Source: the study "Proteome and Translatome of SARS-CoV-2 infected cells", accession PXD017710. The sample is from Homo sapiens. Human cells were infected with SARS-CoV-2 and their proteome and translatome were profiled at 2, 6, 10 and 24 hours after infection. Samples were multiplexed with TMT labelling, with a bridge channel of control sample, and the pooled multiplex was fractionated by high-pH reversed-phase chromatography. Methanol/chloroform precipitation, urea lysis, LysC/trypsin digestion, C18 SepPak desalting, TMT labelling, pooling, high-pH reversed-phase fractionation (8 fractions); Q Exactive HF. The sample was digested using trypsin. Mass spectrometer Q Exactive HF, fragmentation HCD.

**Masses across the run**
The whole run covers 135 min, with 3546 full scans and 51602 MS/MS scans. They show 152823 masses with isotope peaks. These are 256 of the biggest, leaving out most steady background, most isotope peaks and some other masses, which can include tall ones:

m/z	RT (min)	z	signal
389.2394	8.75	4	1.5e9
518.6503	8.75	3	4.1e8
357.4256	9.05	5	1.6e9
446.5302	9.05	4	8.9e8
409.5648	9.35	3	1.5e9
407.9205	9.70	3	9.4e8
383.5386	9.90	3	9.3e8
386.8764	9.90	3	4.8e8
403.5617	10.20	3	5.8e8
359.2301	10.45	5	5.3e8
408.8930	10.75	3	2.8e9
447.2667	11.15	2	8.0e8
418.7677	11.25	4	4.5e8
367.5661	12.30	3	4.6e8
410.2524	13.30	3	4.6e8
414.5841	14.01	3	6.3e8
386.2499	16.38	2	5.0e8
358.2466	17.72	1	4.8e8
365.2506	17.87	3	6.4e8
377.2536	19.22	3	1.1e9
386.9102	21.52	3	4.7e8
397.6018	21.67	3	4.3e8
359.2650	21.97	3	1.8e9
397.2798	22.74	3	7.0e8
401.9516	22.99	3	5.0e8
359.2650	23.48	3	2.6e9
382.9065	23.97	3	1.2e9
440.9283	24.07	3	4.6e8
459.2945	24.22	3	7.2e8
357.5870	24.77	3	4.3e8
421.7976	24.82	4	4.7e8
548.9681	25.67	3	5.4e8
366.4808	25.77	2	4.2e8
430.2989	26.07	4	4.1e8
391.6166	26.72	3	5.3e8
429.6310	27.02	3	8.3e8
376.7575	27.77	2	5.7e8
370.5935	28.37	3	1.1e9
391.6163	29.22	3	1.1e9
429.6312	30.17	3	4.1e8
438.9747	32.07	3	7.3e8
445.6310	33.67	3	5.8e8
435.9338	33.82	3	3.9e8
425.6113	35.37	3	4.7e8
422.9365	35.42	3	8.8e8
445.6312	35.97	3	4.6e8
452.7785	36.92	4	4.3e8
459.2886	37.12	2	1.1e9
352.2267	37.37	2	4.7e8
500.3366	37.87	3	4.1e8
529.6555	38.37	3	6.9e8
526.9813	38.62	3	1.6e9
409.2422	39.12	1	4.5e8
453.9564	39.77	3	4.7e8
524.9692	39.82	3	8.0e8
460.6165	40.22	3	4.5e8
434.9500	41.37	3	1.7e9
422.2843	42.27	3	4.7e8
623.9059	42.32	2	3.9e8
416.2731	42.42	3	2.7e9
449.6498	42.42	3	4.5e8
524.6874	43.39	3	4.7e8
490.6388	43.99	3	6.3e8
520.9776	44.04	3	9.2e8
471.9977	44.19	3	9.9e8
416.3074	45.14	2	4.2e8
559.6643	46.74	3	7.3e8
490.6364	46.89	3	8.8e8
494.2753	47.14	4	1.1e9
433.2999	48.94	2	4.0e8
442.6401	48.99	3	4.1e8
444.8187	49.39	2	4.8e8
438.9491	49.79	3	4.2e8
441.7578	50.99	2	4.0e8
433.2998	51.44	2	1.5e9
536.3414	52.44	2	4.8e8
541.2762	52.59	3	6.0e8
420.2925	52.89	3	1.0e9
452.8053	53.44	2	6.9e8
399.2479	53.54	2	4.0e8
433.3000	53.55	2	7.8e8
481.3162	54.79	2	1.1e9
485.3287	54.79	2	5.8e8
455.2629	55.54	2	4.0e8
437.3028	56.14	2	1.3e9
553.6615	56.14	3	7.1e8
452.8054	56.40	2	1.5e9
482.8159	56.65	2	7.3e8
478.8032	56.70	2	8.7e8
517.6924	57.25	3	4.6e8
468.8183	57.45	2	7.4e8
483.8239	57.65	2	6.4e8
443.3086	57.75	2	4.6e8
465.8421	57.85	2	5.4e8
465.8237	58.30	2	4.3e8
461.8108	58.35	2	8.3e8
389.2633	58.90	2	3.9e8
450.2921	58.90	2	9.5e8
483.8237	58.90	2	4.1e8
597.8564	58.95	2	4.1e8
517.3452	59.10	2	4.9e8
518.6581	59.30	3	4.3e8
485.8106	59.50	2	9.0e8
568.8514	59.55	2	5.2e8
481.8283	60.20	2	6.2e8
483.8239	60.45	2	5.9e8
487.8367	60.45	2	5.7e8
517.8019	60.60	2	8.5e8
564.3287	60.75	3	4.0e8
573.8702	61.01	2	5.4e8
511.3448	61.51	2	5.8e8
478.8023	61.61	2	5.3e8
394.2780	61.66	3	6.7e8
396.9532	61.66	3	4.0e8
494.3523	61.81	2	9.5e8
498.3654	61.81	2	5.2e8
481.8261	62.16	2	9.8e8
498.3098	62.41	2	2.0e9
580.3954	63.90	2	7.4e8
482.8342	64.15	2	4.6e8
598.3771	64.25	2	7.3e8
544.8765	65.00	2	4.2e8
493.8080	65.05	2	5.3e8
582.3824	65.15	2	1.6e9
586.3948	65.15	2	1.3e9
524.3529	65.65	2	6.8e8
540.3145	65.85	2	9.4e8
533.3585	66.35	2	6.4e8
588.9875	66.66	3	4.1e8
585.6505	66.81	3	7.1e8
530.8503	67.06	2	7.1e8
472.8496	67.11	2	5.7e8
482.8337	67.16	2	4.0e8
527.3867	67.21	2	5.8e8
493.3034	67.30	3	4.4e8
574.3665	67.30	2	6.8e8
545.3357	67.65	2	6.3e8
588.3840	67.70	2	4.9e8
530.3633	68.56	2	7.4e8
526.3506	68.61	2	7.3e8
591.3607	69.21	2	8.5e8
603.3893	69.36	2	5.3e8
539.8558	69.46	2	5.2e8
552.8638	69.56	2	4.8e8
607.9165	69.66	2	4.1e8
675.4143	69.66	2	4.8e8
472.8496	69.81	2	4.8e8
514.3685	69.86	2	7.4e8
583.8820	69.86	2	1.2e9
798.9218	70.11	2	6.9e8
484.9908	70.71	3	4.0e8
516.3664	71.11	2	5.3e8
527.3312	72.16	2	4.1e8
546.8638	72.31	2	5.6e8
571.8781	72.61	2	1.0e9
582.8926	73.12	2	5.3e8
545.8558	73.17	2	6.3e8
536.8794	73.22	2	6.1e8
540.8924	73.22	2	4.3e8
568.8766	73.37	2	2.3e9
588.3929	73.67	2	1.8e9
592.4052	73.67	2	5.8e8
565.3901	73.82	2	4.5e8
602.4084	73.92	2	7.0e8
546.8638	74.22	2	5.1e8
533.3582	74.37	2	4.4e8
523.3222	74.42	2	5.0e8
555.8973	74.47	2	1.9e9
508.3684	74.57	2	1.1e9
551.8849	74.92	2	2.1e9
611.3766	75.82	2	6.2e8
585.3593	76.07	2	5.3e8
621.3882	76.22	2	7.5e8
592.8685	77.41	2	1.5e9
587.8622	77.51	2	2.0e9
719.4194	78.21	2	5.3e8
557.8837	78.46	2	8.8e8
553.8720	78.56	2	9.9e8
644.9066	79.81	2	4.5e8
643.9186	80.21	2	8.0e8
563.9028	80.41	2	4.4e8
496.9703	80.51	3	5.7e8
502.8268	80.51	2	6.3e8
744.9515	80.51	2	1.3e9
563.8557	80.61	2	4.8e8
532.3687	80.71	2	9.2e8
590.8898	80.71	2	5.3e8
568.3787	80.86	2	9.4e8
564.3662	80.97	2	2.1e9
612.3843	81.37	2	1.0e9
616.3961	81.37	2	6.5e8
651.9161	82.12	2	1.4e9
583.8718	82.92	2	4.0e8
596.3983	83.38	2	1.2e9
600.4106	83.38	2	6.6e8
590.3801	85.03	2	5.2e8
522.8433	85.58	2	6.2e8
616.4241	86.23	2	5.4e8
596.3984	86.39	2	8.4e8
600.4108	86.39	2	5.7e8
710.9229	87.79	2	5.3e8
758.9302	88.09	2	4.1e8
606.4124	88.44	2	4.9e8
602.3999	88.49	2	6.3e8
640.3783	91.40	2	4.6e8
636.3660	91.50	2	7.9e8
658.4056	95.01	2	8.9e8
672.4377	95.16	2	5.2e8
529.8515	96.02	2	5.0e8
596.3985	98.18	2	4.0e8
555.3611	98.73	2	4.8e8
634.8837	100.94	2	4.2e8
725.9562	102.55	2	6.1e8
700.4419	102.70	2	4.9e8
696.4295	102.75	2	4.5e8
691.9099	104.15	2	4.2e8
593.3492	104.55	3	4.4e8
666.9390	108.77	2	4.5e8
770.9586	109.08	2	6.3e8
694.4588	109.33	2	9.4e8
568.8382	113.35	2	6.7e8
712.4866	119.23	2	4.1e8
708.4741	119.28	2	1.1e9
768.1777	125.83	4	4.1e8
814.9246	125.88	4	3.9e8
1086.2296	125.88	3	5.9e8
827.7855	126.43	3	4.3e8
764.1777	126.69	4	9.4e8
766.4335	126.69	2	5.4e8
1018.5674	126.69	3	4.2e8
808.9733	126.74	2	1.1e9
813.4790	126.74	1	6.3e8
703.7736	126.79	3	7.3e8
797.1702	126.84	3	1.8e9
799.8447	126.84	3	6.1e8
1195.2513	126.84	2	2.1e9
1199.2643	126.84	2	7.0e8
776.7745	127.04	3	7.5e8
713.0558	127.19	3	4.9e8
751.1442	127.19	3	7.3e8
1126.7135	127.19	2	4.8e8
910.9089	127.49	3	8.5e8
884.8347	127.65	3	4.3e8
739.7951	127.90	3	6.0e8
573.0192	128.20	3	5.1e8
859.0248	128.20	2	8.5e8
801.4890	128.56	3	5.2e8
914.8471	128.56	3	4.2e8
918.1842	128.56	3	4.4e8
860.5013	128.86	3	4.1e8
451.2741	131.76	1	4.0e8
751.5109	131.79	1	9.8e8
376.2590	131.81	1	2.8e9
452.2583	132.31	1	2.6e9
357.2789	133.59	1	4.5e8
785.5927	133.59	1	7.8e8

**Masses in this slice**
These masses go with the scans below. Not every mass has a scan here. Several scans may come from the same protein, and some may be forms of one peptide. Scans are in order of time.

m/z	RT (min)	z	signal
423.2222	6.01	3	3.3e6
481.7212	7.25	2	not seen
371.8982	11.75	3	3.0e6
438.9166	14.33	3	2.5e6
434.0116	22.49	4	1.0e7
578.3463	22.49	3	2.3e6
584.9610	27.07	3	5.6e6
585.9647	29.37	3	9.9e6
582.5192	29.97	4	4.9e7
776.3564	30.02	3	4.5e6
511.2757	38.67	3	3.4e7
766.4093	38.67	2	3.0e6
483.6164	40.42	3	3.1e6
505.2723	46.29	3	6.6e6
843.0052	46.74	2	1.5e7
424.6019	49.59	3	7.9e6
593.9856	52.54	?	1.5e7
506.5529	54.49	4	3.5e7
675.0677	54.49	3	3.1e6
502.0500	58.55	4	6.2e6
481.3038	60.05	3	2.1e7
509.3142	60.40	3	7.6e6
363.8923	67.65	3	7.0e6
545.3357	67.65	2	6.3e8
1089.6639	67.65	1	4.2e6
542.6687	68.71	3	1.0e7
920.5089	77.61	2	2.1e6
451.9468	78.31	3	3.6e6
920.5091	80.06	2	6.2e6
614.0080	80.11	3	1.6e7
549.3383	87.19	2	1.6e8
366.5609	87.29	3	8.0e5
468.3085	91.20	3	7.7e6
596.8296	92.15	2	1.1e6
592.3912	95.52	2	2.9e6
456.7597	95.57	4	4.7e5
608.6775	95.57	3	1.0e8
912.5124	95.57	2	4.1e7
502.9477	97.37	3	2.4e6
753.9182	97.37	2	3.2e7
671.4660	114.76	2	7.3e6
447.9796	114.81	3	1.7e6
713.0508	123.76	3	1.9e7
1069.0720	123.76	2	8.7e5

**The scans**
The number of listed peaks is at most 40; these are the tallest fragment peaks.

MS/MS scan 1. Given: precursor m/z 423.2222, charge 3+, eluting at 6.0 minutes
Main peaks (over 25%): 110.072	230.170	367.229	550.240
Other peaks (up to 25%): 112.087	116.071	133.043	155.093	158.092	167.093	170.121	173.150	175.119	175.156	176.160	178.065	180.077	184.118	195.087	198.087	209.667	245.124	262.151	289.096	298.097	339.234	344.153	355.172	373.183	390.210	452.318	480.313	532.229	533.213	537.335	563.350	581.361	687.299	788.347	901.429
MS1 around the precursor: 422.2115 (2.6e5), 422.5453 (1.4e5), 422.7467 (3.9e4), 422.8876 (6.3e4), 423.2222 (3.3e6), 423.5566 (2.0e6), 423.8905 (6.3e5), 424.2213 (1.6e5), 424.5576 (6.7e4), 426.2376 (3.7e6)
Peak labels: y1 = 175.119, y2 = 262.151, y3 = 390.210, y4 = 550.240, y5 = 687.299, y5^2 = 344.153, y6 = 788.347, y7 = 901.429, b1 = 367.229, b1^2 = 184.118, b2 = 480.313, b3 = 581.361, y1-NH3 = 158.092, y2-NH3 = 245.124, y3-NH3 = 373.183, y4-H2O = 532.229, y4-NH3 = 533.213, b3-H2O = 563.350, a1 = 339.234, a2 = 452.318, internal C(+57.02)Q = 289.096, internal HC(+57.02) = 298.097, Imm-H = 110.072, Imm-R-NH3 = 112.087, Imm-C(cam) = 133.043, tag ion = 230.170
Candidate: (+229.16)-HLTHC(+57.02)QSR (confidence 99%)
Protein: Chromosome alignment-maintaining phosphoprotein 1 (CHAMP1, Q96JM3)

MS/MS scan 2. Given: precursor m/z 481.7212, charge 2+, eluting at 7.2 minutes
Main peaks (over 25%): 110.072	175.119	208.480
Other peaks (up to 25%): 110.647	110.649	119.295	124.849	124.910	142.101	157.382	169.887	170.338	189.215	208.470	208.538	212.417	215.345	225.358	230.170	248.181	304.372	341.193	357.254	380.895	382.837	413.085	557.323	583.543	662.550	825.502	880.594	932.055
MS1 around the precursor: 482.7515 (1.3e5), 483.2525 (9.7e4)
Peak labels: -
Candidate: unassigned

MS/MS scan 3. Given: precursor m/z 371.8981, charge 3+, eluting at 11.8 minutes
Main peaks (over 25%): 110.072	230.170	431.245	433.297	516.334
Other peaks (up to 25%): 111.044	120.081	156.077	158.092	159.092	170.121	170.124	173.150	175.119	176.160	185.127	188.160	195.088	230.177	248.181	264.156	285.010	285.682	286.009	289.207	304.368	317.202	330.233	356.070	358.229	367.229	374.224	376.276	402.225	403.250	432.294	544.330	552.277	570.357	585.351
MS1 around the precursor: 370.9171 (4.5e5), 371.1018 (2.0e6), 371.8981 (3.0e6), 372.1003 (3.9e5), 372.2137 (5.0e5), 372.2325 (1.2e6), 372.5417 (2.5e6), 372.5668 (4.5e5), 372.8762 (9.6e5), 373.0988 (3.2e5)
Peak labels: y1 = 376.276, y2 = 433.297, y3 = 570.357, y3^2 = 285.682, b1 = 317.202, b2 = 374.224, b3 = 431.245, b4 = 544.330, a1 = 289.207, a3 = 403.250, a4 = 516.334, internal HG = 195.088, Imm-H = 110.072, tag ion = 230.170
Candidate: (+229.16)-SGGLHGK(+229.16) (confidence 98%)
Protein: Myotubularin-related protein 5 (SBF1, O95248)

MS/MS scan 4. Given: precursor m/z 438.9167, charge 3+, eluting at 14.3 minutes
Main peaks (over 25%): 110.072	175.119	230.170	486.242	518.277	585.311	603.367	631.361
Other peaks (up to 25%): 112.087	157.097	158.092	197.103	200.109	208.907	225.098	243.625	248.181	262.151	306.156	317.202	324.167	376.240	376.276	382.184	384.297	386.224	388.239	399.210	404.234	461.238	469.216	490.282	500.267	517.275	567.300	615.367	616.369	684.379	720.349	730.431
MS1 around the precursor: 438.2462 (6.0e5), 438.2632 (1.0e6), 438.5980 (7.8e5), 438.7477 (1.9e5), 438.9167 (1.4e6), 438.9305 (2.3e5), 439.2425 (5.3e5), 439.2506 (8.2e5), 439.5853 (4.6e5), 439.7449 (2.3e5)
Peak labels: y1 = 175.119, y2 = 262.151, y3 = 399.210, y3^2 = 200.109, y4 = 486.242, y4^2 = 243.625, y5 = 585.311, y6 = 684.379, b1 = 317.202, b2 = 404.234, b3 = 518.277, b4 = 631.361, b5 = 730.431, y1-NH3 = 158.092, y3-NH3 = 382.184, y4-NH3 = 469.216, y5-H2O = 567.300, b2-H2O = 386.224, b3-H2O = 500.267, a2 = 376.240, a3 = 490.282, a4 = 603.367, internal SH-CO = 197.103, internal SH = 225.098, internal VSH-H2O = 306.156, internal VSH = 324.167, Imm-H = 110.072, Imm-R-NH3 = 112.087, tag ion = 230.170
Candidate: (+229.16)-SSNLVVSHSR (confidence 99%)
Protein: GATOR2 complex protein WDR59 (WDR59, Q6PJI9)

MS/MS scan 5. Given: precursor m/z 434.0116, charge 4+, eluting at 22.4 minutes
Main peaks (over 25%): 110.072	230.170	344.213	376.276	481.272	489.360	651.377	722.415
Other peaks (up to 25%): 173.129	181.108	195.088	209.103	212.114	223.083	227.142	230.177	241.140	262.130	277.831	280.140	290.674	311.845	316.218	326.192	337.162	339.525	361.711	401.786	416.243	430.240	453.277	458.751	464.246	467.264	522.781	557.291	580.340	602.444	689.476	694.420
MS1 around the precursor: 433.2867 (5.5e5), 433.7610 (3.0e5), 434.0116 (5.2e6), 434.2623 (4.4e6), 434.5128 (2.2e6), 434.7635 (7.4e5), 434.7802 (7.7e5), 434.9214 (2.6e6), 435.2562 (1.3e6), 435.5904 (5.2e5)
Peak labels: y1 = 376.276, y2 = 489.360, y3 = 602.444, y4 = 689.476, b1 = 344.213, b2 = 481.272, b2^2 = 241.140, b3 = 580.340, b3^2 = 290.674, b4 = 651.377, b4^2 = 326.192, b5 = 722.415, b5^2 = 361.711, b6^2 = 430.240, b7^2 = 458.751, b8^2 = 522.781, b2-NH3 = 464.246, b9-H2O^2 = 557.291, a1 = 316.218, a2 = 453.277, a5 = 694.420, internal AH-CO = 181.108, internal HG = 195.088, internal AH = 209.103, internal AAH = 280.140, internal AAHG = 337.162, Imm-H = 110.072, tag ion = 230.170
Candidate: (+229.16)-NHVAAHGQSLLK(+229.16) (confidence 99%)
Protein: Chromosome alignment-maintaining phosphoprotein 1 (CHAMP1, Q96JM3)

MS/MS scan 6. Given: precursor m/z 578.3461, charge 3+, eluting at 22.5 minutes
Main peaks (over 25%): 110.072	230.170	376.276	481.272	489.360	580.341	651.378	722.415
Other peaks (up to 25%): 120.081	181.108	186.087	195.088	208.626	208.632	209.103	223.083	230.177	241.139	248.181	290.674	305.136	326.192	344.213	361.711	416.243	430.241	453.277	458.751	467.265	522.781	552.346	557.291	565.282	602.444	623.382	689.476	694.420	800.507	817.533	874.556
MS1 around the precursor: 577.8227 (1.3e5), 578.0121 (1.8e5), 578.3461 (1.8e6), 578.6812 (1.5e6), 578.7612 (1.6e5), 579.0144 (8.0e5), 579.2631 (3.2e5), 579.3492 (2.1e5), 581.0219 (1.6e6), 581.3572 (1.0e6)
The same neutral mass as scan 5, in a different charge state and at about the same time. The peaks in common include scan 5's b5^2, b6^2, b7^2, b8^2, y1, y2, y3 and y4.
Peak labels: y1 = 376.276, y2 = 489.360, y3 = 602.444, y4 = 689.476, y5 = 817.533, y6 = 874.556, b1 = 344.213, b2 = 481.272, b2^2 = 241.139, b3 = 580.341, b3^2 = 290.674, b4 = 651.378, b4^2 = 326.192, b5 = 722.415, b5^2 = 361.711, b6^2 = 430.241, b7^2 = 458.751, b8^2 = 522.781, y5-NH3 = 800.507, b9-H2O^2 = 557.291, a2 = 453.277, a3 = 552.346, a4 = 623.382, a5 = 694.420, internal AH-CO = 181.108, internal GQ = 186.087, internal HG = 195.088, internal AH = 209.103, Imm-H = 110.072, tag ion = 230.170
Candidate: (+229.16)-NHVAAHGQSLLK(+229.16) (confidence 99%)
Protein: Chromosome alignment-maintaining phosphoprotein 1 (CHAMP1, Q96JM3)

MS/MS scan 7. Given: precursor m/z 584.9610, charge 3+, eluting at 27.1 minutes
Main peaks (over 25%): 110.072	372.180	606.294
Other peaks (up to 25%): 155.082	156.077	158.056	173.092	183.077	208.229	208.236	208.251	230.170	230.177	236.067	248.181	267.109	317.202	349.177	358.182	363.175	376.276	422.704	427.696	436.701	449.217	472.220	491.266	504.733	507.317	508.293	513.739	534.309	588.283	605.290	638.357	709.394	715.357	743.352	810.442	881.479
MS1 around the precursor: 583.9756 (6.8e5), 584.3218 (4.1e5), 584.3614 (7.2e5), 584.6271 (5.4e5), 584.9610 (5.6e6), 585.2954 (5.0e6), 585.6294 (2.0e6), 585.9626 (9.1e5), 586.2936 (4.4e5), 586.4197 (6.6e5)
Peak labels: y1 = 376.276, y2 = 507.317, y3 = 638.357, y4 = 709.394, y5 = 810.442, y6 = 881.479, b1 = 317.202, b3 = 491.266, b4 = 606.294, b5 = 743.352, b5^2 = 372.180, b6^2 = 436.701, b7^2 = 472.220, b4-H2O = 588.283, b5-H2O^2 = 363.175, b6-H2O^2 = 427.696, b8-H2O^2 = 513.739, a5 = 715.357, internal AT-H2O = 155.082, internal AT = 173.092, internal HE = 267.109, Imm-H = 110.072, tag ion = 230.170
Candidate: (+229.16)-SSSDHEATAMMK(+229.16) (confidence 99%)
Protein: Outer mitochondrial transmembrane helix translocase (ATAD1, Q8NBU5)

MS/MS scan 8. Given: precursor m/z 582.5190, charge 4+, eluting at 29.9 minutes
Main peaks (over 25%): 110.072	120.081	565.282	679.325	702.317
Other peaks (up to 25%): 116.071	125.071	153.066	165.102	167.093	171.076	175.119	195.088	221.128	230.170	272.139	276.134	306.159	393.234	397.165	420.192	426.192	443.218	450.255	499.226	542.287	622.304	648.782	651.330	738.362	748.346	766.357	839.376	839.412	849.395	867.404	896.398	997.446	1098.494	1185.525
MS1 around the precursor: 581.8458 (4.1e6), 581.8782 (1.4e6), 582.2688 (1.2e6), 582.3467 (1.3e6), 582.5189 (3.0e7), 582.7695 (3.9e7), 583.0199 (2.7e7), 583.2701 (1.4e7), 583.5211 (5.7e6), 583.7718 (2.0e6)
Peak labels: y1 = 175.119, y2 = 306.159, y3 = 443.218, y4 = 542.287, y5 = 702.317, y6 = 839.376, y6^2 = 420.192, y7 = 896.398, y8 = 997.446, y8^2 = 499.226, y9 = 1098.494, y10 = 1185.525, b1 = 393.234, b2 = 450.255, b3 = 565.282, b4 = 622.304, b5 = 679.325, b6 = 766.357, b7 = 867.404, y3-NH3 = 426.192, y11-NH3^2 = 648.782, b6-H2O = 748.346, b7-H2O = 849.395, a5 = 651.330, a6 = 738.362, a7 = 839.412, internal GH-CO = 167.093, internal GH = 195.088, internal FQ = 276.134, internal HC(+57.02)V = 397.165, Imm-H = 110.072, Imm-F = 120.081, tag ion = 230.170
Candidate: (+229.16)-YGDGGSTFQSTTGHC(+57.02)VHMR (confidence 99%)
Protein: Heterogeneous nuclear ribonucleoprotein H (HNRNPH1, P31943)

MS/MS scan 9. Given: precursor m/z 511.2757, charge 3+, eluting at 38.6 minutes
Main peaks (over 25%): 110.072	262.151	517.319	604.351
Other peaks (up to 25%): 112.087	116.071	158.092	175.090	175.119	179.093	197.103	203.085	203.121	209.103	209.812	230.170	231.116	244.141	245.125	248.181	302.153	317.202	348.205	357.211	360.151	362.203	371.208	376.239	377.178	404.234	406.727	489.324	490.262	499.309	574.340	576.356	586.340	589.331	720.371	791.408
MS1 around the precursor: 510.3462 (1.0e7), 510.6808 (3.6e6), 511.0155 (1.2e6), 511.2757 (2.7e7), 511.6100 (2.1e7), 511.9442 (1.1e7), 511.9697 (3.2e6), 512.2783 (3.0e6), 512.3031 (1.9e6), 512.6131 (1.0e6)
Peak labels: y1 = 175.119, y2 = 262.151, y3 = 377.178, y4 = 490.262, y5 = 589.331, y6 = 720.371, y7 = 791.408, b1 = 317.202, b2 = 404.234, b3 = 517.319, b4 = 604.351, b5^2 = 371.208, b6^2 = 406.727, y1-NH3 = 158.092, y2-H2O = 244.141, y2-NH3 = 245.125, y3-NH3 = 360.151, b3-H2O = 499.309, b4-H2O = 586.340, b5-H2O^2 = 362.203, a2 = 376.239, a3 = 489.324, a4 = 576.356, internal AM-CO = 175.090, internal AM = 203.085, internal MV-CO = 203.121, internal HA = 209.103, internal MV = 231.116, internal AMV = 302.153, Imm-H = 110.072, Imm-R-NH3 = 112.087, tag ion = 230.170
Candidate: (+229.16)-SSLSHAMVIDSR (confidence 99%)
Protein: Sorting and assembly machinery component 50 homolog (SAMM50, Q9Y512)

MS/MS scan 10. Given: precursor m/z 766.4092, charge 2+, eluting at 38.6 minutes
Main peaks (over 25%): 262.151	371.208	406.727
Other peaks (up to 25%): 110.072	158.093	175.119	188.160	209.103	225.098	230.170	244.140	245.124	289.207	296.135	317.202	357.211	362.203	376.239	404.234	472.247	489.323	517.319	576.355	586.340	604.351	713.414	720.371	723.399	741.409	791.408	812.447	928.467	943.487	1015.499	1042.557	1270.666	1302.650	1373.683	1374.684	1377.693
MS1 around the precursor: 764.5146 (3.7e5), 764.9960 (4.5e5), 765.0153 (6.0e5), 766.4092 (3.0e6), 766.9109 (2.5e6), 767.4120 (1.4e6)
Same neutral mass as scan 9, at another charge and at about the same time. Shared peaks include scan 9's b2, b3, b4, b6^2, y1, y2, y6 and y7.
Peak labels: y1 = 175.119, y2 = 262.151, y6 = 720.371, y7 = 791.408, y8 = 928.467, y9 = 1015.499, b1 = 317.202, b2 = 404.234, b3 = 517.319, b4 = 604.351, b5 = 741.409, b6 = 812.447, b6^2 = 406.727, b7 = 943.487, b7^2 = 472.247, b8 = 1042.557, b10 = 1270.666, y1-NH3 = 158.093, y2-H2O = 244.140, y2-NH3 = 245.124, b4-H2O = 586.340, b5-H2O = 723.399, a1 = 289.207, a2 = 376.239, a3 = 489.323, a4 = 576.355, a5 = 713.414, internal HA = 209.103, internal SH = 225.098, internal SHA = 296.135, Imm-H = 110.072, tag ion = 230.170
Candidate: (+229.16)-SSLSHAMVIDSR (confidence 99%)
Protein: Sorting and assembly machinery component 50 homolog (SAMM50, Q9Y512)

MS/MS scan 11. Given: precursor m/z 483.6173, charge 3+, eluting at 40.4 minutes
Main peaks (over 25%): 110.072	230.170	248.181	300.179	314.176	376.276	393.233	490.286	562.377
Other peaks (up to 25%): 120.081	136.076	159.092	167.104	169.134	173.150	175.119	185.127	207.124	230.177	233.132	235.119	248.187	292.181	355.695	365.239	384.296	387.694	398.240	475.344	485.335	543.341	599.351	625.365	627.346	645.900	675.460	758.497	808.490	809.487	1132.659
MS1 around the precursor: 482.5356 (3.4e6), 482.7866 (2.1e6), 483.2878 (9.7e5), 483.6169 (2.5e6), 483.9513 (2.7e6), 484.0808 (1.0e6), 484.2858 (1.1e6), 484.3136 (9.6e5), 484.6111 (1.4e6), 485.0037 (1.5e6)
Peak labels: y1 = 376.276, y2 = 475.344, y3 = 562.377, y4 = 675.460, b1 = 393.233, b2 = 490.286, b3 = 627.346, b3^2 = 314.176, b4^2 = 387.694, y5-CH4SO = 758.497, a1 = 365.239, a3 = 599.351, internal PH-CO = 207.124, internal PH = 235.119, Imm-H = 110.072, Imm-Y = 136.076, tag ion = 230.170
Candidate: (+229.16)-YPHM(+15.99)LSVK(+229.16) (confidence 99%)
Protein: U6 snRNA-associated Sm-like protein LSm2 (LSM2, Q9Y333)

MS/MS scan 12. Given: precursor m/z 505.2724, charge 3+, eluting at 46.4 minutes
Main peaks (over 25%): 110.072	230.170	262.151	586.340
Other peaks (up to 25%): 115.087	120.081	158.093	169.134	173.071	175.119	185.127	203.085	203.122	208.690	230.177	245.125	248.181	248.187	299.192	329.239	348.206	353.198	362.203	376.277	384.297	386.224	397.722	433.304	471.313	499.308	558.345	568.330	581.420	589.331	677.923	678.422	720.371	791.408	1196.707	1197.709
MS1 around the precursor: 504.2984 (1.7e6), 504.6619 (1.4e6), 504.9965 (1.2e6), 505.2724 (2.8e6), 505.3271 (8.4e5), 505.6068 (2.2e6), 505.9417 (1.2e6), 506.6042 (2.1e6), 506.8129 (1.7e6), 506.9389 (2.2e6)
Against scan 10, this peptide measures about 18.01 Da lighter. Recurring here: that scan's y1, y2, y6 and y7. Shifted by that mass, divided by the ion's charge: that scan's b1 to 299.192, b2 to 386.224, b3 to 499.308, b4 to 586.340, b6^2 to 397.722.
Peak labels: y1 = 175.119, y2 = 262.151, y5 = 589.331, y6 = 720.371, y7 = 791.408, b1 = 299.192, b2 = 386.224, b3 = 499.308, b4 = 586.340, b5^2 = 362.203, b6^2 = 397.722, y1-NH3 = 158.093, y2-NH3 = 245.125, b4-H2O = 568.330, b5-H2O^2 = 353.198, a3 = 471.313, a4 = 558.345, internal AM = 203.085, Imm-H = 110.072, tag ion = 230.170
Candidate: (+229.16)-S(-18.01)SLSHAMVIDSR (confidence 70%); else (+229.16)-SS(-18.01)LSHAMVIDSR (confidence 15%)
Protein: Sorting and assembly machinery component 50 homolog (SAMM50, Q9Y512)

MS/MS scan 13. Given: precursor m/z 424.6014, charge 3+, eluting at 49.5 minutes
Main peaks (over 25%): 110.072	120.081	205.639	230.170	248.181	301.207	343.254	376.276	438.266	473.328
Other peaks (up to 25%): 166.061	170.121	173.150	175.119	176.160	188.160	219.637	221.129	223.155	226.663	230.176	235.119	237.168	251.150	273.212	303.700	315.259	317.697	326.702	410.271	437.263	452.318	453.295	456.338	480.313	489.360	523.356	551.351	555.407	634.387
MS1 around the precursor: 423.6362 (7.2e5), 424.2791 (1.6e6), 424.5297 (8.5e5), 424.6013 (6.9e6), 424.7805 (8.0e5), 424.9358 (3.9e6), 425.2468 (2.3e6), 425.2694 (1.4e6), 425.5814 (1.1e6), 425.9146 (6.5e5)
Peak labels: y1 = 376.276, y2 = 473.328, y2^2 = 237.168, b1 = 301.207, b2 = 438.266, b2^2 = 219.637, b3 = 551.351, b4^2 = 326.702, b4-H2O = 634.387, b4-H2O^2 = 317.697, a1 = 273.212, a2 = 410.271, a3 = 523.356, internal HL-CO = 223.155, internal HL = 251.150, Imm-H = 110.072, Imm-F = 120.081, tag ion = 230.170
Candidate: (+229.16)-AHLTFPK(+229.16) (confidence 99%)
Protein: Ubiquitin-conjugating enzyme E2 G1 (UBE2G1, P62253)

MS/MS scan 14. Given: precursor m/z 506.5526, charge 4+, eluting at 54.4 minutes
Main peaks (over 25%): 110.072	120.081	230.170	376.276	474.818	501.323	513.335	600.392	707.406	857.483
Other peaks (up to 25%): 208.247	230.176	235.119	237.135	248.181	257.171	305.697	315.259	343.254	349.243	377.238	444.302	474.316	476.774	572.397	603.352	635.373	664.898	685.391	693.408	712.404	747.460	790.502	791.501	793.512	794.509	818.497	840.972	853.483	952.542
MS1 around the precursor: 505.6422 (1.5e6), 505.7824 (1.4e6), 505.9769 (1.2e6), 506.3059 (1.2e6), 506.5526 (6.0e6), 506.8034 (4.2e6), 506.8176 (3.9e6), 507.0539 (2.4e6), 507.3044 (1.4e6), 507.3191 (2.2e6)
Peak labels: y1 = 376.276, y2 = 513.335, y2^2 = 257.171, y3^2 = 305.697, y7 = 952.542, y7^2 = 476.774, y9^2 = 603.352, y11^2 = 712.404, y14^2 = 840.972, b1 = 343.254, b2 = 444.302, b3 = 501.323, b4 = 600.392, b5 = 747.460, b6 = 818.497, b12^2 = 707.406, a1 = 315.259, a4 = 572.397, a6 = 790.502, internal PH = 235.119, Imm-H = 110.072, Imm-F = 120.081, tag ion = 230.170
Candidate: (+229.16)-LTGVFAPRPSTGPHK(+229.16) (confidence 99%)
Protein: Small ribosomal subunit protein eS4, X isoform (RPS4X, P62701) (or a close relative)

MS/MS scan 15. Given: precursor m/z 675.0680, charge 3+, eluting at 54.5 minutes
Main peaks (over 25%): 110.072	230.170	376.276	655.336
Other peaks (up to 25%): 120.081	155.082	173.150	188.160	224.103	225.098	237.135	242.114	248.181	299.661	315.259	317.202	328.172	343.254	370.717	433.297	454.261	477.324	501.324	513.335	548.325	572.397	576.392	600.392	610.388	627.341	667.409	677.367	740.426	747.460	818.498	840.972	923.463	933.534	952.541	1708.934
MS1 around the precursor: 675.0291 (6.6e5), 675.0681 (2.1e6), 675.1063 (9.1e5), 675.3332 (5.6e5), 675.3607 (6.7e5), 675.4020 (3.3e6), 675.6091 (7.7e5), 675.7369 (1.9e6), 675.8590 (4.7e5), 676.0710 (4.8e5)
The same neutral mass as scan 14, in a different charge state and at about the same time. The peaks in common include scan 14's b3, b4, b5, b6, y1, y2, y7 and y14^2.
Peak labels: y1 = 376.276, y2 = 513.335, y3 = 610.388, y4 = 667.409, y7 = 952.541, y14^2 = 840.972, b1 = 343.254, b3 = 501.324, b4 = 600.392, b5 = 747.460, b6 = 818.498, a1 = 315.259, a4 = 572.397, internal GP = 155.082, Imm-H = 110.072, Imm-F = 120.081, tag ion = 230.170
Candidate: (+229.16)-LTGVFAPRPSTGPHK(+229.16) (confidence 99%)
Protein: Small ribosomal subunit protein eS4, X isoform (RPS4X, P62701) (or a close relative)

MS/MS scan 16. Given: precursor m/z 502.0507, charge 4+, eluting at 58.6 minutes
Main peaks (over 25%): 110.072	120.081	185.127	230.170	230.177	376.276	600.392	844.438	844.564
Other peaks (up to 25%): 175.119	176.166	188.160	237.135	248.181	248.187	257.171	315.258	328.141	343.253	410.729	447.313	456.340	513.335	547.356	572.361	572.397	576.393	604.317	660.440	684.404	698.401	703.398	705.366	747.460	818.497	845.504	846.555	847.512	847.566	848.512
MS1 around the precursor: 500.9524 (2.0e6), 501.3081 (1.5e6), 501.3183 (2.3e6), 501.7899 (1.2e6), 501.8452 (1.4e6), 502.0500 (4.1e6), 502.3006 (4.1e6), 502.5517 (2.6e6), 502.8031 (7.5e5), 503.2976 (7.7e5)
Compared with scan 14, this peptide measures about 18.01 Da lighter. Recurring here: scan 14's b1, b4, b5, b6, y1, y2 and y2^2. Moved by the same mass, divided by the ion's charge: scan 14's b12^2 to 698.401, y11^2 to 703.398.
Peak labels: y1 = 376.276, y2 = 513.335, y2^2 = 257.171, y11^2 = 703.398, b1 = 343.253, b4 = 600.392, b5 = 747.460, b6 = 818.497, b12^2 = 698.401, y6-NH3^2 = 410.729, a1 = 315.258, a4 = 572.397, Imm-H = 110.072, Imm-F = 120.081, tag ion = 230.170
Candidate: (+229.16)-LTGVFAPRPS(-18.01)TGPHK(+229.16) (confidence 65%); else (+229.16)-LTGVFAPRPST(-18.01)GPHK(+229.16) (confidence 20%); else anything else (confidence 15%)
Protein: Small ribosomal subunit protein eS4, X isoform (RPS4X, P62701) (or a close relative)

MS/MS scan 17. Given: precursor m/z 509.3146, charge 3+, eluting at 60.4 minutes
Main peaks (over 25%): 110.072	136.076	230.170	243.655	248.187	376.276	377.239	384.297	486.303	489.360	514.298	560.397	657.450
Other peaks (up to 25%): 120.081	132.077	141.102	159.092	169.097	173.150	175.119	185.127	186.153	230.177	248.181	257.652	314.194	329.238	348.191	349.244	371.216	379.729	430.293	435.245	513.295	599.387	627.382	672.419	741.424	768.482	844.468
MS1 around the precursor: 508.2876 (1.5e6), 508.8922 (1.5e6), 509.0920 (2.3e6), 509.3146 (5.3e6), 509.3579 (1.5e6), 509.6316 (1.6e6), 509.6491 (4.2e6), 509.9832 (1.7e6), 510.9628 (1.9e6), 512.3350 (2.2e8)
Peak labels: y1 = 376.276, y2 = 489.360, y3 = 560.397, y4 = 657.450, b1 = 377.239, b2 = 514.298, b2^2 = 257.652, b3 = 627.382, b3^2 = 314.194, b4 = 741.424, b4^2 = 371.216, b5^2 = 435.245, y5-NH3 = 768.482, a1 = 349.244, a2 = 486.303, a3 = 599.387, internal PA-CO = 141.102, internal PA = 169.097, internal AL = 185.127, Imm-H = 110.072, Imm-F = 120.081, tag ion = 230.170
Candidate: (+229.16)-FHINQPALK(+229.16) (confidence 99%)
Protein: Outer mitochondrial transmembrane helix translocase (ATAD1, Q8NBU5)

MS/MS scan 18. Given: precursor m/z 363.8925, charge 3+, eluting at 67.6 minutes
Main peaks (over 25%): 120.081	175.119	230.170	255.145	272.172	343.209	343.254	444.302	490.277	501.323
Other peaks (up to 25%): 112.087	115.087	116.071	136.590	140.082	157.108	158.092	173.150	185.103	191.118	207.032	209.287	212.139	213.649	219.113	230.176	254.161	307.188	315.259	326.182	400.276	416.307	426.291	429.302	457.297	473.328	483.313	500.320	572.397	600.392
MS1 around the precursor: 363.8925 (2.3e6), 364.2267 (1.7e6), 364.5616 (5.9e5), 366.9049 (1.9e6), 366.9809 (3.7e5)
Against scan 14, the neutral mass is about 933.53 Da lighter. The peaks in common include that scan's b1, b2, b3 and b4. Moved by the same mass, divided by the ion's charge: that scan's y9^2 to 136.590 (y2^2 here).
Peak labels: y1 = 175.119, y2 = 272.172, y2^2 = 136.590, y3 = 343.209, y4 = 490.277, b1 = 343.254, b2 = 444.302, b3 = 501.323, b4 = 600.392, y1-H2O = 157.108, y1-NH3 = 158.092, y2-H2O = 254.161, y2-NH3 = 255.145, y3-NH3 = 326.182, b2-H2O = 426.291, b3-H2O = 483.313, a1 = 315.259, a2 = 416.307, a3 = 473.328, a4 = 572.397, internal FA-CO = 191.118, internal FA = 219.113, Imm-R-NH3 = 112.087, Imm-F = 120.081, tag ion = 230.170
Candidate: (+229.16)-LTGVFAPR (confidence 99%)
Protein: Small ribosomal subunit protein eS4, X isoform (RPS4X, P62701) (or a close relative)

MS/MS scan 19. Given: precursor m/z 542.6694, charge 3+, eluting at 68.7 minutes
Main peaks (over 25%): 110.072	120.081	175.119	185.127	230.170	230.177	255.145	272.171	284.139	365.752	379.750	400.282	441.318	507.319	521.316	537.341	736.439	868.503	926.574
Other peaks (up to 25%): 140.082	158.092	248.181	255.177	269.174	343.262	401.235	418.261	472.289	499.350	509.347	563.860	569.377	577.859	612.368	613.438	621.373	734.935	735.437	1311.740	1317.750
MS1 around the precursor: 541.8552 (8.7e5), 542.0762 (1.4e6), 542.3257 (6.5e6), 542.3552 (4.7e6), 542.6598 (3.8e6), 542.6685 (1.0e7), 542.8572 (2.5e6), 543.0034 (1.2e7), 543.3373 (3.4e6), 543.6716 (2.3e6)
Peak labels: y1 = 175.119, y2 = 272.171, y4 = 472.289, y7 = 868.503, b2 = 401.235, b3^2 = 379.750, b5^2 = 521.316, b6^2 = 577.859, b7^2 = 621.373, y1-NH3 = 158.092, y2-NH3 = 255.145, b7-H2O^2 = 612.368, tag ion = 230.170
Candidate: (+229.16)-GNK(+229.16)PWISLPR (confidence 99%)
Protein: Small ribosomal subunit protein eS4, X isoform (RPS4X, P62701) (or a close relative)

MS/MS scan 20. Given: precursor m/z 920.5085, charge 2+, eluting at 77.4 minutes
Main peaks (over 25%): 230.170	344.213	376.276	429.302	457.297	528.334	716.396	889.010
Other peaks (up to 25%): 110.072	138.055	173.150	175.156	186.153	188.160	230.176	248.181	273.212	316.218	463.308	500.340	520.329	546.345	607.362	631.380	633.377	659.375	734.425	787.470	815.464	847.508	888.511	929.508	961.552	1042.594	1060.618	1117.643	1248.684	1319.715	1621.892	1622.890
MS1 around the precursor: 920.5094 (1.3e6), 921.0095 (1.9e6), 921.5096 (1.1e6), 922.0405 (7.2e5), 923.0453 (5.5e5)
Peak labels: y1 = 376.276, y2 = 463.308, b1 = 344.213, b2 = 457.297, b3 = 528.334, b4 = 659.375, b5 = 716.396, b6 = 815.464, b7 = 929.508, b8 = 1042.594, y3-CH4SO = 546.345, y4-CH4SO = 633.377, y5-CH4SO = 734.425, y6-CH4SO = 847.508, y7-CH4SO = 961.552, y8-CH4SO = 1060.618, y9-CH4SO = 1117.643, y10-CH4SO = 1248.684, y11-CH4SO = 1319.715, a1 = 316.218, a2 = 429.302, a3 = 500.340, a4 = 631.380, a6 = 787.470, p-CH4SO^2 = 888.511, tag ion = 230.170
Candidate: (+229.16)-NLAMGVNLTSM(+15.99)SK(+229.16) (confidence 99%)
Protein: Proliferating cell nuclear antigen (PCNA, P12004)

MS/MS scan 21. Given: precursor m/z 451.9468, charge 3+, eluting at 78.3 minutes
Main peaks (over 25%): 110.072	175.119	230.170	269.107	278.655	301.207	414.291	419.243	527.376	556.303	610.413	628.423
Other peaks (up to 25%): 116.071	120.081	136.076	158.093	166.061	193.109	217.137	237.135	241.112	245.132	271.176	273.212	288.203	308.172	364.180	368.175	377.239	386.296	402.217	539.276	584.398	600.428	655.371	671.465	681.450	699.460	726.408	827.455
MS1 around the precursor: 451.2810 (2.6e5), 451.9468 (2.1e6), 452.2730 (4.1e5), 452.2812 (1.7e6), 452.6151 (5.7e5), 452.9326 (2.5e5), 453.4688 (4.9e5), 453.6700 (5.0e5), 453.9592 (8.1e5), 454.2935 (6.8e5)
Peak labels: y1 = 175.119, y2 = 288.203, y3 = 419.243, y4 = 556.303, y4^2 = 278.655, y5 = 655.371, y6 = 726.408, y7 = 827.455, b1 = 301.207, b2 = 414.291, b3 = 527.376, b4 = 628.423, b5 = 699.460, y1-NH3 = 158.093, y2-NH3 = 271.176, y3-NH3 = 402.217, y4-NH3 = 539.276, b4-H2O = 610.413, b5-H2O = 681.450, a1 = 273.212, a2 = 386.296, a4 = 600.428, a5 = 671.465, internal MI-CO = 217.137, internal VH = 237.135, internal HM-CO = 241.112, internal MI = 245.132, internal HM = 269.107, internal AVH = 308.172, internal VHM = 368.175, Imm-H = 110.072, tag ion = 230.170
Candidate: (+229.16)-AILTAVHMIR (confidence 99%)
Protein: AP-1 complex subunit gamma-like 2 (AP1G2, O75843)

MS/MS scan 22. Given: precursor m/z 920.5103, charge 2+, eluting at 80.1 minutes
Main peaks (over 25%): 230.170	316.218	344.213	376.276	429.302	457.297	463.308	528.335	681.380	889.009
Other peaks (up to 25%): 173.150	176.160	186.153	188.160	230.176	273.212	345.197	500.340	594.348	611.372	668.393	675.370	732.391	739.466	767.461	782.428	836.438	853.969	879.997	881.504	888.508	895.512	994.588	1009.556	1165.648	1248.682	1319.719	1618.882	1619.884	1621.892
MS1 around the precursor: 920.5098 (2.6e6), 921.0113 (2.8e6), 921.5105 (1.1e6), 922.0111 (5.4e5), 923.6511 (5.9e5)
Same precursor as scan 20, but 3 min later. A modification may sit on another residue here, which would move the fragments between the two sites. Recurring here: scan 20's b1, b2, b3, y1 and y2.
Peak labels: y1 = 376.276, y2 = 463.308, y3 = 594.348, y4 = 681.380, y5 = 782.428, y6 = 895.512, y7 = 1009.556, y9 = 1165.648, b1 = 344.213, b2 = 457.297, b3 = 528.335, b4 = 675.370, b5 = 732.391, y10-CH4SO = 1248.682, y11-CH4SO = 1319.719, b4-CH4SO = 611.372, b5-CH4SO = 668.393, b6-CH4SO = 767.461, b7-CH4SO = 881.504, b8-CH4SO = 994.588, a1 = 316.218, a2 = 429.302, a3 = 500.340, p-CH4SO^2 = 888.508, tag ion = 230.170, p-CH4SO^2 iso1 = 889.009
Candidate: (+229.16)-NLAM(+15.99)GVNLTSMSK(+229.16) (confidence 99%)
Protein: Proliferating cell nuclear antigen (PCNA, P12004)

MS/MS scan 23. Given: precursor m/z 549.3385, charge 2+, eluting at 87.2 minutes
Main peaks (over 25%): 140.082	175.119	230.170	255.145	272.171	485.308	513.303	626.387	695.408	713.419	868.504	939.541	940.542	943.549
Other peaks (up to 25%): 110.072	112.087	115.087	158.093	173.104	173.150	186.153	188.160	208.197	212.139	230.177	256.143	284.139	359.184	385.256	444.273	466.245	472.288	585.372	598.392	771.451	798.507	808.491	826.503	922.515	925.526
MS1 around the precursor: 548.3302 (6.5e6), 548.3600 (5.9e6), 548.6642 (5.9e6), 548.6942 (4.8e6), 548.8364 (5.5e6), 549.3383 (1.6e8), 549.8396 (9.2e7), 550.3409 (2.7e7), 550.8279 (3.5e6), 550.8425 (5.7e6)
Compared with scan 19, this peptide measures about 528.32 Da lighter. Recurring here: that scan's y1, y2 and y4.
Peak labels: y1 = 175.119, y2 = 272.171, y3 = 385.256, y4 = 472.288, y5 = 585.372, y6 = 771.451, b2 = 513.303, b3 = 626.387, b4 = 713.419, b5 = 826.503, y1-NH3 = 158.093, y2-NH3 = 255.145, b4-H2O = 695.408, b5-H2O = 808.491, a2 = 485.308, a3 = 598.392, a5 = 798.507, Imm-R-NH3 = 112.087, tag ion = 230.170
Candidate: (+229.16)-PWISLPR (confidence 99%)
Protein: Small ribosomal subunit protein eS4, X isoform (RPS4X, P62701) (or a close relative)

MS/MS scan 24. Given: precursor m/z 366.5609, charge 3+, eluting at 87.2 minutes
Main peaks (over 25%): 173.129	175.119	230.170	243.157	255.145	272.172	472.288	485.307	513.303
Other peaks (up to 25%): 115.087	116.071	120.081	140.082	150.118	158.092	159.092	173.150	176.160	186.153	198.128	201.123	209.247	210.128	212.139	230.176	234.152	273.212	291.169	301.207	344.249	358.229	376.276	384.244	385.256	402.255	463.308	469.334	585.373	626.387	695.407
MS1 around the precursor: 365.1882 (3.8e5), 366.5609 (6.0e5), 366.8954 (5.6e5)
Same neutral mass as scan 23, in a different charge state and at about the same time. Recurring here: scan 23's b2, b3, y1, y2, y3, y4 and y5.
Peak labels: y1 = 175.119, y2 = 272.172, y3 = 385.256, y4 = 472.288, y5 = 585.373, b2 = 513.303, b3 = 626.387, y1-NH3 = 158.092, y2-NH3 = 255.145, b4-H2O = 695.407, a2 = 485.307, internal IS-CO = 173.129, internal IS = 201.123, Imm-W = 159.092, tag ion = 230.170
Candidate: (+229.16)-PWISLPR (confidence 99%)
Protein: Small ribosomal subunit protein eS4, X isoform (RPS4X, P62701) (or a close relative)

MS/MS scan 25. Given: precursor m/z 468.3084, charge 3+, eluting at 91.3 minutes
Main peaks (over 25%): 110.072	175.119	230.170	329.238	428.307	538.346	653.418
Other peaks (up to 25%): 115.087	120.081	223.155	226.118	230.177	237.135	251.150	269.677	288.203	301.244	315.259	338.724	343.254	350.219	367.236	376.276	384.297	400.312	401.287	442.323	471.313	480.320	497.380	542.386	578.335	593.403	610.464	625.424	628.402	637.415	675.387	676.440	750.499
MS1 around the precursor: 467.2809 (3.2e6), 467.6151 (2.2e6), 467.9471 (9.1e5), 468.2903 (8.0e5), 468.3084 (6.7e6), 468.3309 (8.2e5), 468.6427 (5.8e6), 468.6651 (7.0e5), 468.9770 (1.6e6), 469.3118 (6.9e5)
Peak labels: y1 = 175.119, y2 = 288.203, y3 = 401.287, y4 = 538.346, y4^2 = 269.677, y5 = 637.415, y6 = 750.499, b1 = 329.238, b2 = 428.307, b4 = 653.418, y6-NH3^2 = 367.236, a1 = 301.244, a2 = 400.312, a4 = 625.424, internal HI-CO = 223.155, internal PQ = 226.118, internal VH = 237.135, internal HI = 251.150, internal LVH = 350.219, Imm-H = 110.072, tag ion = 230.170
Candidate: (+229.16)-VVPQLVHILR (confidence 99%)
Protein: AP-1 complex subunit gamma-like 2 (AP1G2, O75843)

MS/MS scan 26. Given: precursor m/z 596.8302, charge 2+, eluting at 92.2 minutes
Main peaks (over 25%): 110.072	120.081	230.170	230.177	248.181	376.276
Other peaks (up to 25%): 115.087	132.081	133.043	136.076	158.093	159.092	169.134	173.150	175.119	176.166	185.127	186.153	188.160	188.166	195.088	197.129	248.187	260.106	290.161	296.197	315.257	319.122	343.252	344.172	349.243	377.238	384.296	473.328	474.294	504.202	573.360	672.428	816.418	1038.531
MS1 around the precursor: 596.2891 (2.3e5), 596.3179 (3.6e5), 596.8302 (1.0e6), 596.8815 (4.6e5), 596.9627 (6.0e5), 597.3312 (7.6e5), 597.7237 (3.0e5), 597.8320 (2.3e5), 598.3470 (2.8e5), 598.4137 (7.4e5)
Peak labels: y1 = 175.119, y6 = 816.418, b1 = 377.238, b2 = 474.294, b3 = 573.360, b4 = 672.428, y1-NH3 = 158.093, y2-NH3 = 344.172, y3-NH3 = 504.202, a1 = 349.243, internal PVV = 296.197, Imm-F = 120.081, Imm-C(cam) = 133.043, Imm-W = 159.092, tag ion = 230.170
Candidate: (+229.16)-FPVVC(+57.02)WR (confidence 98%)
Protein: Myotubularin-related protein 5 (SBF1, O95248)

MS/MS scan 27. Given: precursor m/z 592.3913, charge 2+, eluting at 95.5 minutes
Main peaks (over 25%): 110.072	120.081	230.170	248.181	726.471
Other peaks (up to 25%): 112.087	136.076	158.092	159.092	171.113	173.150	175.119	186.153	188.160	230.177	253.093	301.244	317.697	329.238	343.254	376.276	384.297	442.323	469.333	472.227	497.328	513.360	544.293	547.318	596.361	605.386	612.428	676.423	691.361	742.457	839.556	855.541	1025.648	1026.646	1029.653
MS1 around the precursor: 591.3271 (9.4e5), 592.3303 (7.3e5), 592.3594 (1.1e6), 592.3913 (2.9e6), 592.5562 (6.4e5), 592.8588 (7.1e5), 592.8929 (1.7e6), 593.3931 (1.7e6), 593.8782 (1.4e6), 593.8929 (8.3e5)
Peak labels: y1 = 175.119, y7 = 742.457, y8 = 855.541, b1 = 329.238, b2 = 442.323, b3 = 513.360, b4 = 612.428, b5 = 726.471, b6 = 839.556, y1-NH3 = 158.092, a1 = 301.244, Imm-R-NH3 = 112.087, tag ion = 230.170
Candidate: (+229.16)-VLAVNILGR (confidence 99%)
Protein: AP-1 complex subunit gamma-like 2 (AP1G2, O75843)

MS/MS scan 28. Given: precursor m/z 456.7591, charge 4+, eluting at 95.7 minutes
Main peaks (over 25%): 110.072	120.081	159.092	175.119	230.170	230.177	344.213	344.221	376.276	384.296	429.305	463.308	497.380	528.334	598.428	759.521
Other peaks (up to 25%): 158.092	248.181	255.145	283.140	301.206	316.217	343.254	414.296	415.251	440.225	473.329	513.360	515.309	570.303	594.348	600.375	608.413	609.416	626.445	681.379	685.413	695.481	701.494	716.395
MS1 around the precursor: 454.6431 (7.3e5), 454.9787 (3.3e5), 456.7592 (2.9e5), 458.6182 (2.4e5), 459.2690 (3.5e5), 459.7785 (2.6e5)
Compared with scan 20, the neutral mass is about 16.00 Da lighter. The peaks in common include that scan's b1, b3, b5, y1 and y2.
Peak labels: y1 = 376.276, y2 = 463.308, y3 = 594.348, y4 = 681.379, b1 = 344.213, b3 = 528.334, b5 = 716.395, a1 = 316.217, a2 = 429.305, tag ion = 230.170
Candidate: (+229.16)-NLAMGVNLTSMSK(+229.16) (confidence 99%)
Protein: Proliferating cell nuclear antigen (PCNA, P12004)

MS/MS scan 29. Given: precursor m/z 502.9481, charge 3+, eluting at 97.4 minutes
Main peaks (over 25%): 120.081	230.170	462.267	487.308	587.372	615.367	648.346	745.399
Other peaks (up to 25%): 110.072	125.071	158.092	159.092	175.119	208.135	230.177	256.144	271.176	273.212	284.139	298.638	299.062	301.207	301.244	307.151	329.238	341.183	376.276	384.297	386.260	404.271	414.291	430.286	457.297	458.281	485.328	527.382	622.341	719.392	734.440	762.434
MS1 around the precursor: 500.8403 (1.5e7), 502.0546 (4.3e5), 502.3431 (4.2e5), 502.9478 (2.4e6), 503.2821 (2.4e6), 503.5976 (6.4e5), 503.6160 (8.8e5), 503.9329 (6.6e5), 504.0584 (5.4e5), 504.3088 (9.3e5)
Peak labels: y1 = 175.119, y4 = 462.267, y5 = 648.346, y6 = 745.399, b1 = 329.238, b2 = 430.286, b3 = 487.308, b4 = 615.367, b5 = 762.434, y1-NH3 = 158.092, y2-NH3 = 271.176, a1 = 301.244, a4 = 587.372, a5 = 734.440, internal PW-CO = 256.144, internal PW = 284.139, Imm-F = 120.081, Imm-W = 159.092, tag ion = 230.170
Candidate: (+229.16)-VTGQFPWSSLR (confidence 99%)
Protein: Sorting and assembly machinery component 50 homolog (SAMM50, Q9Y512)

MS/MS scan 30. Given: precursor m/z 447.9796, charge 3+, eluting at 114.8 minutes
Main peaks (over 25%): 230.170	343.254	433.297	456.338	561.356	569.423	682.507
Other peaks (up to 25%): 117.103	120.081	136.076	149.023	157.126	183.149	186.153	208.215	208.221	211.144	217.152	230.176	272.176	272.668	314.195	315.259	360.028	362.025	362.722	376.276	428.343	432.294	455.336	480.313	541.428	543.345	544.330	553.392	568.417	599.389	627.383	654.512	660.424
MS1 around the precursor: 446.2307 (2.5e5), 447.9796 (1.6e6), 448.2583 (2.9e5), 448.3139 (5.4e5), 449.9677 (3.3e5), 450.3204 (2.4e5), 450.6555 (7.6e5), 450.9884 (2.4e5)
Peak labels: y1 = 376.276, y2 = 433.297, y2^2 = 217.152, y3 = 561.356, y4 = 660.424, b1 = 343.254, b2 = 456.338, b3 = 569.423, b4 = 682.507, y3-H2O = 543.345, y3-NH3 = 544.330, y3-NH3^2 = 272.668, a1 = 315.259, a2 = 428.343, a3 = 541.428, a4 = 654.512, tag ion = 230.170
Candidate: (+229.16)-LLLLVQGK(+229.16) (confidence 99%)
Protein: Nucleolar protein 3 (NOL3, O60936)

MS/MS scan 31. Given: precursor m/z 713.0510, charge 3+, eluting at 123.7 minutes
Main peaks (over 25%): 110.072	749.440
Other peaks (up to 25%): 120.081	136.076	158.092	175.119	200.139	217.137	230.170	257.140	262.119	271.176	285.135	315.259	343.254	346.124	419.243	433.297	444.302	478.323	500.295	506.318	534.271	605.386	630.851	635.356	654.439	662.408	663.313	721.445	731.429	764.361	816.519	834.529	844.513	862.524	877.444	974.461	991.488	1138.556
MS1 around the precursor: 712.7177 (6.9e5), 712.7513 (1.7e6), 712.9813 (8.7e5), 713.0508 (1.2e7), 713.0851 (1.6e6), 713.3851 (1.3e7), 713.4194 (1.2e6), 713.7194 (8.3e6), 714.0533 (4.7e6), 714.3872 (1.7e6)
Peak labels: y1 = 175.119, y3 = 419.243, y4 = 534.271, y5 = 663.313, y6 = 764.361, y7 = 877.444, y8 = 991.488, y9 = 1138.556, b1 = 343.254, b2 = 506.318, b3 = 605.386, b4 = 662.408, b5 = 749.440, b6 = 862.524, b7^2 = 500.295, b9^2 = 630.851, y1-NH3 = 158.092, y2-NH3 = 271.176, y8-NH3 = 974.461, b5-H2O = 731.429, b6-H2O = 844.513, a1 = 315.259, a2 = 478.323, a5 = 721.445, a6 = 834.529, internal HF-CO = 257.140, internal FN = 262.119, internal HF = 285.135, internal TED = 346.124, Imm-H = 110.072, Imm-F = 120.081, Imm-Y = 136.076, tag ion = 230.170
Candidate: (+229.16)-LYVGSLHFNITEDMLR (confidence 99%)
Protein: RNA-binding protein 39 (RBM39, Q14498) (or a close relative)

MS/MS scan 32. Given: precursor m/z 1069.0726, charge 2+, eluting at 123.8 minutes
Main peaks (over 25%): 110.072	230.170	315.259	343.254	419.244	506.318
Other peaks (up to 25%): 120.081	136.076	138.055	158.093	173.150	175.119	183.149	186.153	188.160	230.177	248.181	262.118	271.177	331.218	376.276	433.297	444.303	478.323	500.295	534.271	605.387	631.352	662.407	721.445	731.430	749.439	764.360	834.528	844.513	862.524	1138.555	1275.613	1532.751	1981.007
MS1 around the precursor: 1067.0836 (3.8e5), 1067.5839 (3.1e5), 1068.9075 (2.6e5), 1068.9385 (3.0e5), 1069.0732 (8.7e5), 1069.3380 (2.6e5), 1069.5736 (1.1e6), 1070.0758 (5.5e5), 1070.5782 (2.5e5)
The same neutral mass as scan 31, at another charge and at about the same time. Recurring here: that scan's b4, b5, b6, y1, y3, y4, y6 and y9.
Peak labels: y1 = 175.119, y3 = 419.244, y4 = 534.271, y6 = 764.360, y9 = 1138.555, y10 = 1275.613, y13 = 1532.751, b1 = 343.254, b2 = 506.318, b3 = 605.387, b4 = 662.407, b5 = 749.439, b6 = 862.524, y1-NH3 = 158.093, y2-NH3 = 271.177, b5-H2O = 731.430, b6-H2O = 844.513, a1 = 315.259, a2 = 478.323, a5 = 721.445, a6 = 834.528, internal FN = 262.118, Imm-H = 110.072, Imm-F = 120.081, Imm-Y = 136.076, tag ion = 230.170
Candidate: (+229.16)-LYVGSLHFNITEDMLR (confidence 99%)
Protein: RNA-binding protein 39 (RBM39, Q14498) (or a close relative)

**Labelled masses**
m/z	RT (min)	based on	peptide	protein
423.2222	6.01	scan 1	(+229.16)-HLTHC(+57.02)QSR	CHAMP1
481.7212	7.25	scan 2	unknown	-
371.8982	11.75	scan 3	(+229.16)-SGGLHGK(+229.16)	SBF1
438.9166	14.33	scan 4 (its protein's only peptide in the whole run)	(+229.16)-SSNLVVSHSR	WDR59 (rests on one peptide)
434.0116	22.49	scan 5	(+229.16)-NHVAAHGQSLLK(+229.16)	CHAMP1
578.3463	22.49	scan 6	(+229.16)-NHVAAHGQSLLK(+229.16)	CHAMP1
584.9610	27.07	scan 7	(+229.16)-SSSDHEATAMMK(+229.16)	ATAD1
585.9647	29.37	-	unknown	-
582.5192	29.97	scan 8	(+229.16)-YGDGGSTFQSTTGHC(+57.02)VHMR	HNRNPH1
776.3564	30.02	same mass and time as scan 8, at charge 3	(+229.16)-YGDGGSTFQSTTGHC(+57.02)VHMR	HNRNPH1
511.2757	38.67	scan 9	(+229.16)-SSLSHAMVIDSR	SAMM50
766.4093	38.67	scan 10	(+229.16)-SSLSHAMVIDSR	SAMM50
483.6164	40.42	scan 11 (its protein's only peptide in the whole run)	(+229.16)-YPHM(+15.99)LSVK(+229.16)	LSM2 (rests on one peptide)
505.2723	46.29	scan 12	(+229.16)-S(-18.01)SLSHAMVIDSR (site uncertain)	SAMM50
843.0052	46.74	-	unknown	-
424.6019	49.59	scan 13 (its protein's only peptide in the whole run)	(+229.16)-AHLTFPK(+229.16)	UBE2G1 (rests on one peptide)
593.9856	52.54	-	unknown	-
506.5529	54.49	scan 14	(+229.16)-LTGVFAPRPSTGPHK(+229.16)	RPS4X (or a close relative)
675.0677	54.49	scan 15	(+229.16)-LTGVFAPRPSTGPHK(+229.16)	RPS4X (or a close relative)
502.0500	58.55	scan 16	(+229.16)-LTGVFAPRPS(-18.01)TGPHK(+229.16) (site uncertain)	RPS4X (or a close relative)
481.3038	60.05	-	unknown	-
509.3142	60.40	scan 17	(+229.16)-FHINQPALK(+229.16)	ATAD1
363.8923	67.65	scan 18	(+229.16)-LTGVFAPR	RPS4X (or a close relative)
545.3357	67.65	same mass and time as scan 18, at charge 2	(+229.16)-LTGVFAPR	RPS4X (or a close relative)
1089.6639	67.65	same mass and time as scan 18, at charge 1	(+229.16)-LTGVFAPR	RPS4X (or a close relative)
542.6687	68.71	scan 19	(+229.16)-GNK(+229.16)PWISLPR	RPS4X (or a close relative)
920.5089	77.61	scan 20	(+229.16)-NLAMGVNLTSM(+15.99)SK(+229.16)	PCNA
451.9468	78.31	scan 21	(+229.16)-AILTAVHMIR	AP1G2
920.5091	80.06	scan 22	(+229.16)-NLAM(+15.99)GVNLTSMSK(+229.16)	PCNA
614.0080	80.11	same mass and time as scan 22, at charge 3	(+229.16)-NLAM(+15.99)GVNLTSMSK(+229.16)	PCNA
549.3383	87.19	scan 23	(+229.16)-PWISLPR	RPS4X (or a close relative)
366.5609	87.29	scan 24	(+229.16)-PWISLPR	RPS4X (or a close relative)
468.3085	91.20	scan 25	(+229.16)-VVPQLVHILR	AP1G2
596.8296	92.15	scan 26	(+229.16)-FPVVC(+57.02)WR	SBF1
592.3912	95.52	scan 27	(+229.16)-VLAVNILGR	AP1G2
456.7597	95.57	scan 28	(+229.16)-NLAMGVNLTSMSK(+229.16)	PCNA
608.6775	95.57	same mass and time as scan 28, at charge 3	(+229.16)-NLAMGVNLTSMSK(+229.16)	PCNA
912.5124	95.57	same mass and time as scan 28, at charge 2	(+229.16)-NLAMGVNLTSMSK(+229.16)	PCNA
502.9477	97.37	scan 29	(+229.16)-VTGQFPWSSLR	SAMM50
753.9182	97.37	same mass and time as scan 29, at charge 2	(+229.16)-VTGQFPWSSLR	SAMM50
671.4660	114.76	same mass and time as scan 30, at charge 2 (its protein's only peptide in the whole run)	(+229.16)-LLLLVQGK(+229.16)	NOL3 (rests on one peptide)
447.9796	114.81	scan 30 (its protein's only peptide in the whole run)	(+229.16)-LLLLVQGK(+229.16)	NOL3 (rests on one peptide)
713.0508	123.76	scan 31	(+229.16)-LYVGSLHFNITEDMLR	RBM39 (or a close relative)
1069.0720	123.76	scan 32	(+229.16)-LYVGSLHFNITEDMLR	RBM39 (or a close relative)

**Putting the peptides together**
- Scans 1, 5 and 6: 2 peptides of Chromosome alignment-maintaining phosphoprotein 1 (CHAMP1, Q96JM3). These scans cover residues 755-766 and 783-790 of its 812 residues.
- Scans 3 and 26: 2 peptides of Myotubularin-related protein 5 (SBF1, O95248). These scans cover residues 1193-1199 and 1210-1216 of its 1868 residues.
- Scans 7 and 17: 2 peptides of Outer mitochondrial transmembrane helix translocase (ATAD1, Q8NBU5). These scans cover residues 202-213 and 255-263 of its 361 residues.
- Scans 9, 10, 12 and 29: 2 peptides of Sorting and assembly machinery component 50 homolog (SAMM50, Q9Y512). These scans cover residues 195-205 and 256-267 of its 469 residues.
- Scans 14, 15, 16, 18, 19, 23 and 24: 4 peptides of Small ribosomal subunit protein eS4, X isoform (RPS4X, P62701). These scans cover residues 23-37 and 231-240 of its 263 residues. Each could also come from a close relative.
- Scans 21, 25 and 27: 3 peptides of AP-1 complex subunit gamma-like 2 (AP1G2, O75843). These scans cover residues 158-167, 216-225 and 308-316 of its 785 residues.